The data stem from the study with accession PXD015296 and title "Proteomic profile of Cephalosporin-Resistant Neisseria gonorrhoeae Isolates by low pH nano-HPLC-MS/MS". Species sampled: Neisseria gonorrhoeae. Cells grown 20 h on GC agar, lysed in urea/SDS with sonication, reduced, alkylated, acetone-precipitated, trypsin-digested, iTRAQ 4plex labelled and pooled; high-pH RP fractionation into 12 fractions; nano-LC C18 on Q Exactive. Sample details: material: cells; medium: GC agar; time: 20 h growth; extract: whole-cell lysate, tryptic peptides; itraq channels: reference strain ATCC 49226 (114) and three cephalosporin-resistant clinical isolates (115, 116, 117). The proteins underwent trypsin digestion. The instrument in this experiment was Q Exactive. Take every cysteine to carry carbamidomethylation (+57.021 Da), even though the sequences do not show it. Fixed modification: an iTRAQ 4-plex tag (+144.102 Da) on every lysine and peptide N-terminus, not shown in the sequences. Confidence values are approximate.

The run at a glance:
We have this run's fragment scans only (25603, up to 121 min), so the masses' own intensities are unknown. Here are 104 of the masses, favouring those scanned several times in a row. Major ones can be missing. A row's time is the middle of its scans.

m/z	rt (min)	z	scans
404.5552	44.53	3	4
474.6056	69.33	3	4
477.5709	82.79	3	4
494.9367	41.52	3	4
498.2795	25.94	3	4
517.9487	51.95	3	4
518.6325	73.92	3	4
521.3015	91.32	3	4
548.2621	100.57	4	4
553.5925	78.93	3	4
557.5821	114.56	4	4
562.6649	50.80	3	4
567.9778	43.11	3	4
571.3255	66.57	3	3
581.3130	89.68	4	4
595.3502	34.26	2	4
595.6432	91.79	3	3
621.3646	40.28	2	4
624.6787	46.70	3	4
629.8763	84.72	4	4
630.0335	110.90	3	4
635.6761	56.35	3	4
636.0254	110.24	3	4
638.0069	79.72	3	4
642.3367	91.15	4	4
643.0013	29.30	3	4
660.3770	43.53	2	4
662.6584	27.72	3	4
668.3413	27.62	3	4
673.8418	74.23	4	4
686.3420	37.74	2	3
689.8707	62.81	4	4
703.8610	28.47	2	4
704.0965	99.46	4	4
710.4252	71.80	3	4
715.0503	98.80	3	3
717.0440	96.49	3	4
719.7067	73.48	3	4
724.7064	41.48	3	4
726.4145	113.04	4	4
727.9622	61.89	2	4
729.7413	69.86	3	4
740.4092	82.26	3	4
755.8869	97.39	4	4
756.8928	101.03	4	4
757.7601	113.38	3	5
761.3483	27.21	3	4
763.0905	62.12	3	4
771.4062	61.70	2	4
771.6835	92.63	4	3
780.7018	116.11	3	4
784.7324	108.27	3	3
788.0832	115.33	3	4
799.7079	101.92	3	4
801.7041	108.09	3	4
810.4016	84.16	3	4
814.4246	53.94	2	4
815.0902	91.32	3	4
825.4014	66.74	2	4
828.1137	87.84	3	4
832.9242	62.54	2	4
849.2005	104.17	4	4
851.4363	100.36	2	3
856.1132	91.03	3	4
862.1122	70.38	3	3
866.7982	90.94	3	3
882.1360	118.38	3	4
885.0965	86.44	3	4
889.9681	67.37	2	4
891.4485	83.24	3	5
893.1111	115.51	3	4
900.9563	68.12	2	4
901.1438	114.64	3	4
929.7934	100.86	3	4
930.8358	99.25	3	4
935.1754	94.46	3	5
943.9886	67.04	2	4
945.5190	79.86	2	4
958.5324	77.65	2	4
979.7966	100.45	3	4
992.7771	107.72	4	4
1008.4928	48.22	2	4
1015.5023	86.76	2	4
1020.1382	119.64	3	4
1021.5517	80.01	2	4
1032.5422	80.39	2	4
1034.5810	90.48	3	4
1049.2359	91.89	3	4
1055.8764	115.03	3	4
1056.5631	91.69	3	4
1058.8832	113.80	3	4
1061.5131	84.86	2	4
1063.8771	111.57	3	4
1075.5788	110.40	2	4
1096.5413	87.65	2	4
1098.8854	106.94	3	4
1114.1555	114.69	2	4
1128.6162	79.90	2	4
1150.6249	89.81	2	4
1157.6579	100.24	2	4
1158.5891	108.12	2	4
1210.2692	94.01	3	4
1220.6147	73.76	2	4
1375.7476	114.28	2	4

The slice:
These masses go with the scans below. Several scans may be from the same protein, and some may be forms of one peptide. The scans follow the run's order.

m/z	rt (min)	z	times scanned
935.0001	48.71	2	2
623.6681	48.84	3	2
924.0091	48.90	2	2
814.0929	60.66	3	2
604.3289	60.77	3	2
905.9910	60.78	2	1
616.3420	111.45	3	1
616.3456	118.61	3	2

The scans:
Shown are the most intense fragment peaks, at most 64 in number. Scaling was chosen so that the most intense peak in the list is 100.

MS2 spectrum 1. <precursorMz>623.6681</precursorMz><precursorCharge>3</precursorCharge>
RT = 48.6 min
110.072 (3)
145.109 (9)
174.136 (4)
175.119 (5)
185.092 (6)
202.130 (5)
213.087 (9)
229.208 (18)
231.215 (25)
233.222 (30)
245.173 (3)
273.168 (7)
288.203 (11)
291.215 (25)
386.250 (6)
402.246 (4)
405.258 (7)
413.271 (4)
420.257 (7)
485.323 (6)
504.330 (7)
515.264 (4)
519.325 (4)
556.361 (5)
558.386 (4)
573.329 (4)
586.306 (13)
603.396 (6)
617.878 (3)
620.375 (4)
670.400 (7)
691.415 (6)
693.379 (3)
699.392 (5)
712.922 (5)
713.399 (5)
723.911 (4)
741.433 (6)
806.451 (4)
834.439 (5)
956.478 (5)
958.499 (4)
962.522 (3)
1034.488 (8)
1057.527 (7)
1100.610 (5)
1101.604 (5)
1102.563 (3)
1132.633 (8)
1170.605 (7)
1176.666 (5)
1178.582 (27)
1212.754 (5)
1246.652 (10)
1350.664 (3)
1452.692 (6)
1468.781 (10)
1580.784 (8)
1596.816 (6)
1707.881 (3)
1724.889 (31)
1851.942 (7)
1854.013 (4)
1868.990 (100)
Proposed peptide: GAQGGAILTGADATVEK with a sodium ion in place of a proton (+21.982 Da) (unlocalised) (prob. 0.90)
Fragment matches: tag ion (145.109) | a1 (174.136) | b1 (202.130) | a2 (245.173) | b2 (273.168) | y1 (291.215) | y2-H2O (402.246) | y2 (420.257) | b5 (515.264) | y3 (519.325) | b6 (586.306) | y4 (620.375) | y5 (691.415) | b7 (699.392) | y16++ (834.439) | y8 (956.478) | y9 (1057.527) | y10 (1170.605) | b12 (1178.582) | b14 (1350.664) | y14 (1468.781) | y15 (1596.816) | parent (1868.990)

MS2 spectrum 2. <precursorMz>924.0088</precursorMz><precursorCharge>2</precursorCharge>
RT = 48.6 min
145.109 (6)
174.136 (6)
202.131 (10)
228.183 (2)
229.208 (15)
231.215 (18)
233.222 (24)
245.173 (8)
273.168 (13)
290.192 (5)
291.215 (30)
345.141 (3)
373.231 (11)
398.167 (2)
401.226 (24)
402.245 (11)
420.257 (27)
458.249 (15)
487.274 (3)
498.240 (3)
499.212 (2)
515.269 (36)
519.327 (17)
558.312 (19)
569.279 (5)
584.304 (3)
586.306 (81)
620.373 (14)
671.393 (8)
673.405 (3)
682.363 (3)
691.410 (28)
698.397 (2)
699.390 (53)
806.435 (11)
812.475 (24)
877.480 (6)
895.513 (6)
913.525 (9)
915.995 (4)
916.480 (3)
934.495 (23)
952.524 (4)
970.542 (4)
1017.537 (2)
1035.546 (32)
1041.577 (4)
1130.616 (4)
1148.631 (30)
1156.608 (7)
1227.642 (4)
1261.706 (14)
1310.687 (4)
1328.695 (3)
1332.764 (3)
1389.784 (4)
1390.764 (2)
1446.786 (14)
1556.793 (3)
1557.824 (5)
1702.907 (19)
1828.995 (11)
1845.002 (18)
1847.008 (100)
Against scan 1, this peptide measures about 21.98 Da lighter. Recurring here: scan 1's b5, b6, b7, y1, y2, y3, y4 and y5. Shifted by that mass: that scan's b12 to 1156.608, b14 to 1328.695, y8 to 934.495, y9 to 1035.546, y10 to 1148.631.
Proposed peptide: GAQGGAILTGADATVEK (prob. 0.99)
Fragment matches: tag ion (145.109) | a1 (174.136) | b1 (202.131) | a2 (245.173) | b2 (273.168) | y1 (291.215) | int. TGAD (345.141) | a3 (373.231) | b3 (401.226) | y2-H2O (402.245) | y2 (420.257) | b4 (458.249) | a5 (487.274) | b5-NH3 (498.240) | b5 (515.269) | y3 (519.327) | a6 (558.312) | b6-NH3 (569.279) | b6 (586.306) | y4 (620.373) | a7 (671.393) | y5-H2O (673.405) | b7-NH3 (682.363) | y5 (691.410) | b7 (699.390) | y6 (806.435) | b8 (812.475) | y7 (877.480) | b9-H2O (895.513) | b9 (913.525) | y8-H2O (916.480) | y8 (934.495) | b10-H2O (952.524) | b10 (970.542) | y9-H2O (1017.537) | y9 (1035.546) | b11 (1041.577) | y10-H2O (1130.616) | y10 (1148.631) | b12 (1156.608) | b13 (1227.642) | y11 (1261.706) | b14-H2O (1310.687) | b14 (1328.695) | y12 (1332.764) | y13 (1389.784) | y14 (1446.786) | b16 (1556.793) | y15-NH3 (1557.824) | parent (1847.008)

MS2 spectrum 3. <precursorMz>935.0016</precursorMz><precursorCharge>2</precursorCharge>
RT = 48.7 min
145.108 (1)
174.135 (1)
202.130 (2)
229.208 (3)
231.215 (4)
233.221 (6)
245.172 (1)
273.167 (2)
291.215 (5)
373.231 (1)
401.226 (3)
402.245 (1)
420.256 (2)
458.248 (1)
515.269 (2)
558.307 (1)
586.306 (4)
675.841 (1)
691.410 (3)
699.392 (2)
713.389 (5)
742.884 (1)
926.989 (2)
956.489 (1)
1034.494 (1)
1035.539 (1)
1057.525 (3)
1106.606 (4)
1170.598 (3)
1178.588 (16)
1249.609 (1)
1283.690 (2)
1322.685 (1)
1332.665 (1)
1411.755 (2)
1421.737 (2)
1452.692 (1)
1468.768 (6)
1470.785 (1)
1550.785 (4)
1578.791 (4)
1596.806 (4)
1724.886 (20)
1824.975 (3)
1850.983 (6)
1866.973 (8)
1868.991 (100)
Same neutral mass as scan 1, at another charge and at about the same time. Shared peaks include scan 1's b7, b12, y1, y2, y5, y9, y10 and y14.
Proposed peptide: GAQGGAILTGADATVEK with a sodium ion in place of a proton (+21.982 Da) (unlocalised) (prob. 0.90)
Fragment matches: tag ion (145.108) | a1 (174.135) | b1 (202.130) | a2 (245.172) | b2 (273.167) | y1 (291.215) | a3 (373.231) | b3 (401.226) | y2-H2O (402.245) | y2 (420.256) | b4 (458.248) | b5 (515.269) | a6 (558.307) | b6 (586.306) | y5 (691.410) | b7 (699.392) | y9 (1057.525) | y10 (1170.598) | b12 (1178.588) | y11 (1283.690) | b14-H2O (1332.665) | y13 (1411.755) | y14 (1468.768) | a16 (1550.785) | b16 (1578.791) | parent (1868.991)

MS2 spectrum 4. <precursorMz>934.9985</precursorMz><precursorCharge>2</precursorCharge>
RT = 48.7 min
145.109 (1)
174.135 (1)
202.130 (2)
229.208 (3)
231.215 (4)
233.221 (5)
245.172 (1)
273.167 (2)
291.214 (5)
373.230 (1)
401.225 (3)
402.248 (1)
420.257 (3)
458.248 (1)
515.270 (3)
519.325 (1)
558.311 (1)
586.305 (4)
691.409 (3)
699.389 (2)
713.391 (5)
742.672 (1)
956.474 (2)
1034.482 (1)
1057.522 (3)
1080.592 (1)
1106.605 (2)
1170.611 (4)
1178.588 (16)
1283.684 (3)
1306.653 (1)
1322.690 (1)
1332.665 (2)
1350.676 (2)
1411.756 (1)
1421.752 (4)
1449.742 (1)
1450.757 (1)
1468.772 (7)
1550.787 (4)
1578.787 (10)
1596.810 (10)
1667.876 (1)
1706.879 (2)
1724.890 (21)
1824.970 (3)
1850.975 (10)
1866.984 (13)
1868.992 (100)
The same neutral mass as scan 1, in a different charge state and at about the same time. The peaks in common include scan 1's y1, y2, y3, y5, y8, y9, y10 and y14.
Proposed peptide: GAQGGAILTGADATVEK and a sodium ion in place of a proton (+21.982 Da), position not fixed by the fragments (prob. 0.90)
Fragment matches: tag ion (145.109) | a1 (174.135) | b1 (202.130) | a2 (245.172) | b2 (273.167) | y1 (291.214) | a3 (373.230) | b3 (401.225) | y2-H2O (402.248) | y2 (420.257) | b4 (458.248) | b5 (515.270) | y3 (519.325) | a6 (558.311) | b6 (586.305) | y5 (691.409) | b7 (699.389) | y8 (956.474) | y9 (1057.522) | y10 (1170.611) | b12 (1178.588) | y11 (1283.684) | b14-H2O (1332.665) | b14 (1350.676) | y13 (1411.756) | a15 (1421.752) | b15 (1449.742) | y14-H2O (1450.757) | y14 (1468.772) | a16 (1550.787) | b16 (1578.787) | y16 (1667.876) | parent (1868.992)

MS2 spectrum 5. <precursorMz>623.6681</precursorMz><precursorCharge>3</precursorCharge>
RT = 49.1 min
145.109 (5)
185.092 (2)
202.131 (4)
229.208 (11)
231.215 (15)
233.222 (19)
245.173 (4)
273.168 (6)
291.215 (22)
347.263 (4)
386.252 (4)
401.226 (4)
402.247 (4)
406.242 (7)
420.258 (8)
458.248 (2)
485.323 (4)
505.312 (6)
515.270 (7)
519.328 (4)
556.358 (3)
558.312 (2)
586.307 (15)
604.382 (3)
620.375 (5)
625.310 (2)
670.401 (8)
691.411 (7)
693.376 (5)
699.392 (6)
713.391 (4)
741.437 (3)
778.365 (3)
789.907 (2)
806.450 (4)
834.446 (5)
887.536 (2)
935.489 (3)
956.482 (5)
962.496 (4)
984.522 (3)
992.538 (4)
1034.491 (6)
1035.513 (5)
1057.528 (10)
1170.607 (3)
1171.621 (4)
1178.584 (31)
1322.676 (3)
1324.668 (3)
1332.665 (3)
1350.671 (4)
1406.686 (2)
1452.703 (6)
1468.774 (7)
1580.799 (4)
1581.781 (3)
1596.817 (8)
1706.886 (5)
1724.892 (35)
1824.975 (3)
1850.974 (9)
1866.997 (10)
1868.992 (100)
Same neutral mass and time as scan 1, whose y4, y5, y8, y9, y10, y14, y15 and y16++ are here too. So it is probably the same peptide, though this scan can't settle it alone.
Proposed peptide: unidentified

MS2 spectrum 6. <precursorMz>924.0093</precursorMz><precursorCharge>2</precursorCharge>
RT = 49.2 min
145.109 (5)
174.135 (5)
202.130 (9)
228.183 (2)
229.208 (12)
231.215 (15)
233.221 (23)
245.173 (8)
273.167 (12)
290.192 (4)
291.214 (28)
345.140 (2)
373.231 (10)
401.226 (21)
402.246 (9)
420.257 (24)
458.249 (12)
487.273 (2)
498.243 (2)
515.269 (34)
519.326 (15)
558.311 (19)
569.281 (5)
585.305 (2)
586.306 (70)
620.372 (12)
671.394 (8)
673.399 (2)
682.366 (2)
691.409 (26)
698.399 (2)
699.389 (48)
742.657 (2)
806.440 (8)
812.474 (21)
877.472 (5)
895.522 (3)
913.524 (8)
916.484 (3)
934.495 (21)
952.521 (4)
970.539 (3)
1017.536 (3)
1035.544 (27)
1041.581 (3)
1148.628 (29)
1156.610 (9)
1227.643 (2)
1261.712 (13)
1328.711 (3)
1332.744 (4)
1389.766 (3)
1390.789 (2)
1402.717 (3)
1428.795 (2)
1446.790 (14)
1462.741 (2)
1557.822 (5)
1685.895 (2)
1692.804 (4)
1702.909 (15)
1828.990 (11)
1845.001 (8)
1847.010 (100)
The same precursor as scan 2. Shared peaks include that scan's y7, y8, y9, y10, y11, y12, y13 and y14.
Proposed peptide: GAQGGAILTGADATVEK (prob. 0.99)
Fragment matches: tag ion (145.109) | a1 (174.135) | b1 (202.130) | a2 (245.173) | b2 (273.167) | y1 (291.214) | int. TGAD (345.140) | a3 (373.231) | b3 (401.226) | y2-H2O (402.246) | y2 (420.257) | b4 (458.249) | a5 (487.273) | b5-NH3 (498.243) | b5 (515.269) | y3 (519.326) | a6 (558.311) | b6-NH3 (569.281) | b6 (586.306) | y4 (620.372) | a7 (671.394) | y5-H2O (673.399) | b7-NH3 (682.366) | y5 (691.409) | b7 (699.389) | y6 (806.440) | b8 (812.474) | y7 (877.472) | b9 (913.524) | y8-H2O (916.484) | y8 (934.495) | b10 (970.539) | y9-H2O (1017.536) | y9 (1035.544) | b11 (1041.581) | y10 (1148.628) | b12 (1156.610) | b13 (1227.643) | y11 (1261.712) | y12 (1332.744) | y13 (1389.766) | y14 (1446.790) | y15-NH3 (1557.822) | parent (1847.010)

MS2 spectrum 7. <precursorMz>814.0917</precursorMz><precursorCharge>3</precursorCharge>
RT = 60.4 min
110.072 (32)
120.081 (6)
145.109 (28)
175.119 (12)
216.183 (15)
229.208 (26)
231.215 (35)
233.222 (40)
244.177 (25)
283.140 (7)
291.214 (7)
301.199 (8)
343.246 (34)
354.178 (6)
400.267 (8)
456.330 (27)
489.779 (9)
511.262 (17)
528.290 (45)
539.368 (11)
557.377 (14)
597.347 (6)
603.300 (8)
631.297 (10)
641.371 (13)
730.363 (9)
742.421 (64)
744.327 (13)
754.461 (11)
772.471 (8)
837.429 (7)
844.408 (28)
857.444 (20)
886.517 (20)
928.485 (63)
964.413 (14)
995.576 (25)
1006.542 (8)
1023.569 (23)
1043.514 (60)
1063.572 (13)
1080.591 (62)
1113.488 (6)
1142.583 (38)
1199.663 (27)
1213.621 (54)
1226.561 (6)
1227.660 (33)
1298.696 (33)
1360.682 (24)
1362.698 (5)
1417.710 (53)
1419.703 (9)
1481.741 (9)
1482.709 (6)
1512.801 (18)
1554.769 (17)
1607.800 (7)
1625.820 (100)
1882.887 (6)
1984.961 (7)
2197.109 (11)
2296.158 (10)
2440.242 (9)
Proposed peptide: VVITSQNHGFAVDADTLPANAR (prob. 0.99)
Fragment matches: imm. H (110.072) | imm. F (120.081) | tag ion (145.109) | y1 (175.119) | a1 (216.183) | b1 (244.177) | int. PAN (283.140) | b2 (343.246) | int. PANA (354.178) | b3 (456.330) | y5-NH3 (511.262) | y5 (528.290) | b4-H2O (539.368) | b4 (557.377) | y6 (641.371) | y7 (742.421) | b6-H2O (754.461) | b6 (772.471) | y8 (857.444) | b7 (886.517) | y9 (928.485) | a8 (995.576) | b8-NH3 (1006.542) | b8 (1023.569) | y10 (1043.514) | b9-NH3 (1063.572) | b9 (1080.591) | y11 (1142.583) | a10 (1199.663) | y12 (1213.621) | b10 (1227.660) | b11 (1298.696) | y13 (1360.682) | y14 (1417.710) | b13 (1512.801) | y15 (1554.769) | y19 (1984.961) | y21 (2197.109)

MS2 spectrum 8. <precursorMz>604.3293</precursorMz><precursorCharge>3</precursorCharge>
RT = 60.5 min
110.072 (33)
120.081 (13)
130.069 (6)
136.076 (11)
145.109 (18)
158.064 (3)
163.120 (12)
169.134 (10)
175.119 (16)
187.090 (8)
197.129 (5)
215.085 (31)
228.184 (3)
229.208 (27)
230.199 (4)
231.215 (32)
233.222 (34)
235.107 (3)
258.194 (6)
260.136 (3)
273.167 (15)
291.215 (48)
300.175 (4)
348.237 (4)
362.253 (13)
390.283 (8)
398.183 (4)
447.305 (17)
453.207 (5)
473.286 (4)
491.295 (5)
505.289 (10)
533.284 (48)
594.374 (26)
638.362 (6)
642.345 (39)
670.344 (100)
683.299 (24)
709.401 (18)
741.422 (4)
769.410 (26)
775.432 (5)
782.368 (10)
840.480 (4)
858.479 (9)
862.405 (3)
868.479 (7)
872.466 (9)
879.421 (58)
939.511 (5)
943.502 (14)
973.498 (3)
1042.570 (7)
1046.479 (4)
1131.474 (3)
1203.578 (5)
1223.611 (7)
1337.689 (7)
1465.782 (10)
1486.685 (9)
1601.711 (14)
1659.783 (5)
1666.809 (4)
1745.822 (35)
Proposed peptide: QPYHVVAYDFGVK (prob. 0.99)
Fragment matches: imm. H (110.072) | imm. F (120.081) | imm. Y (136.076) | tag ion (145.109) | int. AY (235.107) | b1 (273.167) | y1 (291.215) | y2 (390.283) | int. PYH (398.183) | y3 (447.305) | a3 (505.289) | b3 (533.284) | y4 (594.374) | a4 (642.345) | b4 (670.344) | y5 (709.401) | a5 (741.422) | b5 (769.410) | a6 (840.480) | b6 (868.479) | y6 (872.466) | b7 (939.511) | y7 (943.502) | y8 (1042.570)

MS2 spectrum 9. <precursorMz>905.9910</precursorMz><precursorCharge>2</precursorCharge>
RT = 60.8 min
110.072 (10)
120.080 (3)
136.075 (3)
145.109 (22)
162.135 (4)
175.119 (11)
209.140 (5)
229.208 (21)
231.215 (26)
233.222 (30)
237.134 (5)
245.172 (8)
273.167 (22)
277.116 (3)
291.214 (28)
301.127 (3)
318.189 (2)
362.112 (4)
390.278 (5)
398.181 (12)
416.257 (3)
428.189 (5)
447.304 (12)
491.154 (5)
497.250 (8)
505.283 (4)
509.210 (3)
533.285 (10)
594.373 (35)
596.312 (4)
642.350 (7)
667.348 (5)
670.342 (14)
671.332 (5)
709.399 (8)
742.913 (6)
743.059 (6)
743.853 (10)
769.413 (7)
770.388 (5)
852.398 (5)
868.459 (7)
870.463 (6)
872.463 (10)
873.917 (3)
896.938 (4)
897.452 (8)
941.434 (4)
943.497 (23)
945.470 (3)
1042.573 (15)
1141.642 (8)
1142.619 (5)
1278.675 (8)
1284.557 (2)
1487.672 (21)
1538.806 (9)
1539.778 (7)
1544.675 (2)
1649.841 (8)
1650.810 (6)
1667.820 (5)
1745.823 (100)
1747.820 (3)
The same neutral mass as scan 8, at another charge and at about the same time. The peaks in common include scan 8's y1, y2, y3, y4, y5, y6, y7 and y8.
Proposed peptide: QPYHVVAYDFGVK (prob. 0.99)
Fragment matches: imm. H (110.072) | imm. F (120.080) | imm. Y (136.075) | tag ion (145.109) | a1 (245.172) | b1 (273.167) | y1 (291.214) | y2 (390.278) | int. PYH (398.181) | y3 (447.304) | int. PYHV (497.250) | a3 (505.283) | b3 (533.285) | y4 (594.373) | a4 (642.350) | b4 (670.342) | y5 (709.399) | b5 (769.413) | y6 (872.463) | y7 (943.497) | y8 (1042.573) | y9 (1141.642) | y12 (1538.806)

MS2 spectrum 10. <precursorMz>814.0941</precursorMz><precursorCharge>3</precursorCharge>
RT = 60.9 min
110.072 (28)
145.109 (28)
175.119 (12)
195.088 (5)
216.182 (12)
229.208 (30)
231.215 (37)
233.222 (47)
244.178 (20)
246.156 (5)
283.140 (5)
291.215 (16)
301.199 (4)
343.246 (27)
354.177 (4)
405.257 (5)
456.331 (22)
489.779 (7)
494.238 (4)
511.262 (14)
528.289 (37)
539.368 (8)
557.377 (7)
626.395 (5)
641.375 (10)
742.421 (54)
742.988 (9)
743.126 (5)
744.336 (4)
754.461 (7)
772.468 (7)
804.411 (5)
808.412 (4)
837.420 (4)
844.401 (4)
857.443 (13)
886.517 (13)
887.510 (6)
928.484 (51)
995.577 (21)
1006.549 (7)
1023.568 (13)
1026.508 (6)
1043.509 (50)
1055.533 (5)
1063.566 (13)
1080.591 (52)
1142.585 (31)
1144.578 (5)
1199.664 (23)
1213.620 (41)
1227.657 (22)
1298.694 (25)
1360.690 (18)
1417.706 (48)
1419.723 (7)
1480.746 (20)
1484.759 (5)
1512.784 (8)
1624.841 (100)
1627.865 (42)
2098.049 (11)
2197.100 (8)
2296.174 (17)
Same precursor as scan 7. Shared peaks include that scan's y8, y9, y10, y11, y12, y13, y14 and y21.
Proposed peptide: VVITSQNHGFAVDADTLPANAR (prob. 0.99)
Fragment matches: imm. H (110.072) | tag ion (145.109) | y1 (175.119) | int. HG (195.088) | a1 (216.182) | b1 (244.178) | y2 (246.156) | int. PAN (283.140) | b2 (343.246) | int. PANA (354.177) | b3 (456.331) | y5-NH3 (511.262) | y5 (528.289) | b4-H2O (539.368) | b4 (557.377) | b5-H2O (626.395) | y6 (641.375) | y7 (742.421) | b6-H2O (754.461) | b6 (772.468) | parent-NH3+++ (808.412) | y8 (857.443) | b7 (886.517) | y9 (928.484) | a8 (995.577) | b8-NH3 (1006.549) | b8 (1023.568) | y10 (1043.509) | b9-NH3 (1063.566) | b9 (1080.591) | y11 (1142.585) | a10 (1199.664) | y12 (1213.620) | b10 (1227.657) | b11 (1298.694) | y13 (1360.690) | y14 (1417.706) | b13 (1512.784) | y20 (2098.049) | y21 (2197.100)

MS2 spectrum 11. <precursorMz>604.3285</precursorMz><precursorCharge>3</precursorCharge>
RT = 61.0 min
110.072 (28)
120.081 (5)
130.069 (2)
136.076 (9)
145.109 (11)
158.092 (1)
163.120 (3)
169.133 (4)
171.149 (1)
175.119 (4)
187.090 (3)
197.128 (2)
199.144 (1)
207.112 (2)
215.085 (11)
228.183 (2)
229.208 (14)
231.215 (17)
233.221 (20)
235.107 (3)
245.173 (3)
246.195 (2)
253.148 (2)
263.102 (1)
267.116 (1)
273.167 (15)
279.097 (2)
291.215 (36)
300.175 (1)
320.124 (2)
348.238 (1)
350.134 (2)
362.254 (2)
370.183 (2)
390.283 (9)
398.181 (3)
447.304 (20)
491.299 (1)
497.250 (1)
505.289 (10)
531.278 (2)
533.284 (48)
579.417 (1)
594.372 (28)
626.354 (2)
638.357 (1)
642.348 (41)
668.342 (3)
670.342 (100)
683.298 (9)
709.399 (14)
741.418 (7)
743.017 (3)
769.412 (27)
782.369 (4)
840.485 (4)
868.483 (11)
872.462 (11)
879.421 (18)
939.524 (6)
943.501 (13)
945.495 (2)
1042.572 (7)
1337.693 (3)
Same precursor as scan 8. The peaks in common include that scan's y1, y2, y3, y4, y5, y6, y7 and y8.
Proposed peptide: QPYHVVAYDFGVK (prob. 0.99)
Fragment matches: imm. H (110.072) | imm. F (120.081) | imm. Y (136.076) | tag ion (145.109) | int. VV-CO (171.149) | int. VV (199.144) | int. AY-CO (207.112) | int. AY (235.107) | a1 (245.173) | int. DF (263.102) | b1 (273.167) | int. YD (279.097) | y1 (291.215) | int. DFG (320.124) | int. AYD (350.134) | y2 (390.283) | int. PYH (398.181) | y3 (447.304) | int. PYHV (497.250) | a3 (505.289) | b3 (533.284) | y4 (594.372) | a4 (642.348) | b4 (670.342) | y5 (709.399) | a5 (741.418) | b5 (769.412) | a6 (840.485) | b6 (868.483) | y6 (872.462) | b7 (939.524) | y7 (943.501) | y8 (1042.572)

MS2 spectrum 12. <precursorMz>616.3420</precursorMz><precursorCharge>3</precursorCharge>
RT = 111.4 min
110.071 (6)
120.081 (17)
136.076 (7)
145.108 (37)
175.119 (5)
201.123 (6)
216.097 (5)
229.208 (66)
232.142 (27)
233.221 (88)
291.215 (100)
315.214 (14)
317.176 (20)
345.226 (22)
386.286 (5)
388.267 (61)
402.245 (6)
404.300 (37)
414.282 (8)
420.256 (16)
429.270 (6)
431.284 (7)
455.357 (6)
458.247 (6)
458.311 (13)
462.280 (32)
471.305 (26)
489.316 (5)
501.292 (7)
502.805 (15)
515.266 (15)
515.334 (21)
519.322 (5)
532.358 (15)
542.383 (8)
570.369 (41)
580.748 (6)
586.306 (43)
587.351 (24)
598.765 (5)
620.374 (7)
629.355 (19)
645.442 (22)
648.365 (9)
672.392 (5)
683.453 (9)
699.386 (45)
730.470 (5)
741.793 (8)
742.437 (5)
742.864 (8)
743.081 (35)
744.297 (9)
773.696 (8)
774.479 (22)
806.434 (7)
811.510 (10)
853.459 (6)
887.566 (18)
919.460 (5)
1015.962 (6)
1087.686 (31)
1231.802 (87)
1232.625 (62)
Same neutral mass as scan 6, in a different charge state, but 62 min later. Shared peaks include scan 6's b5, b6, b7, y1, y2, y3, y4 and y6.
Proposed peptide: GAQGGAILTGADATVEK (prob. 0.99)
Fragment matches: tag ion (145.108) | y1 (291.215) | y2-H2O (402.245) | y2 (420.256) | b4 (458.247) | b5 (515.266) | y3 (519.322) | b6 (586.306) | y4 (620.374) | b7 (699.386) | y6 (806.434)
Probable co-eluting peptide: SILEIQLK [z=2] - b2 (345.226) | y2 (404.300) | b3 (458.311) | y3 (532.358) | b4 (587.351) | y4 (645.442) | y5 (774.479) | y6 (887.566)

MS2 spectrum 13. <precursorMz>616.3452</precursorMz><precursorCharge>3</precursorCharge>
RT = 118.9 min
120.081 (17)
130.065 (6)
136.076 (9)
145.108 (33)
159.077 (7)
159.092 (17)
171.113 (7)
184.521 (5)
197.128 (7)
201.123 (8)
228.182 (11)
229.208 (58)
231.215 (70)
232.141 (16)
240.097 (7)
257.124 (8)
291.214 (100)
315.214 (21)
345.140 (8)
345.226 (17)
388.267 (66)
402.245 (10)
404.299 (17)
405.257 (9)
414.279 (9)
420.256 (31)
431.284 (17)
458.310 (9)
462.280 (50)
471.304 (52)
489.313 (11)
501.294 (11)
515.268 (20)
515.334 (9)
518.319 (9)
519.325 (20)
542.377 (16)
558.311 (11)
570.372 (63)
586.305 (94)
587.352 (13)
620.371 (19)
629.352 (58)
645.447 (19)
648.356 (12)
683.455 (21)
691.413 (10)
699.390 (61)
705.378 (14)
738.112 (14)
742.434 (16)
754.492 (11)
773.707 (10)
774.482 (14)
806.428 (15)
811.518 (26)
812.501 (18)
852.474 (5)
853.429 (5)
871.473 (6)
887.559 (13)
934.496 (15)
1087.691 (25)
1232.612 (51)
The same precursor as scan 12, but 7 min later. The peaks in common include scan 12's b5, b6, b7, y1, y2, y3 and y4.
Proposed peptide: GAQGGAILTGADATVEK (prob. 0.90)
Fragment matches: tag ion (145.108) | int. AQG (257.124) | y1 (291.214) | int. TGAD (345.140) | y2-H2O (402.245) | y2 (420.256) | b5 (515.268) | y3 (519.325) | a6 (558.311) | b6 (586.305) | y4 (620.371) | y5 (691.413) | b7 (699.390) | y8 (934.496)
Probable co-eluting peptide: AVWQLEQGASVAGTNTGWGNK [z=4] - b2 (315.214) | y2 (405.257) | y3 (462.280) | b3 (501.294) | b4 (629.352) | y4 (648.356) | y5 (705.378) | b5 (742.434) | y6 (806.428) | b6 (871.473)

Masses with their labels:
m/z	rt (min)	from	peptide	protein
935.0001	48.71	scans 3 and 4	GAQGGAILTGADATVEK and a sodium ion in place of a proton (+21.982 Da), position not fixed by the fragments	carA
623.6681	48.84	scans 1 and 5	GAQGGAILTGADATVEK with a sodium ion in place of a proton (+21.982 Da); the site is not settled	carA
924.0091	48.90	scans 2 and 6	GAQGGAILTGADATVEK	carA
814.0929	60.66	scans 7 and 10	VVITSQNHGFAVDADTLPANAR	carA
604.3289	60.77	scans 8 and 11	QPYHVVAYDFGVK	carA
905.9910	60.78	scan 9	QPYHVVAYDFGVK	carA
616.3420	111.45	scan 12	GAQGGAILTGADATVEK	carA
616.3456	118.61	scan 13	GAQGGAILTGADATVEK	carA

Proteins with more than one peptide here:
- Scans 1, 2, 3, 4, 6, 7, 8, 9, 10, 11, 12 and 13: 3 peptides of Carbamoyl phosphate synthase small chain (carA, Q50983). These scans cover residues 126-142, 187-199 and 302-323 of its 377 residues.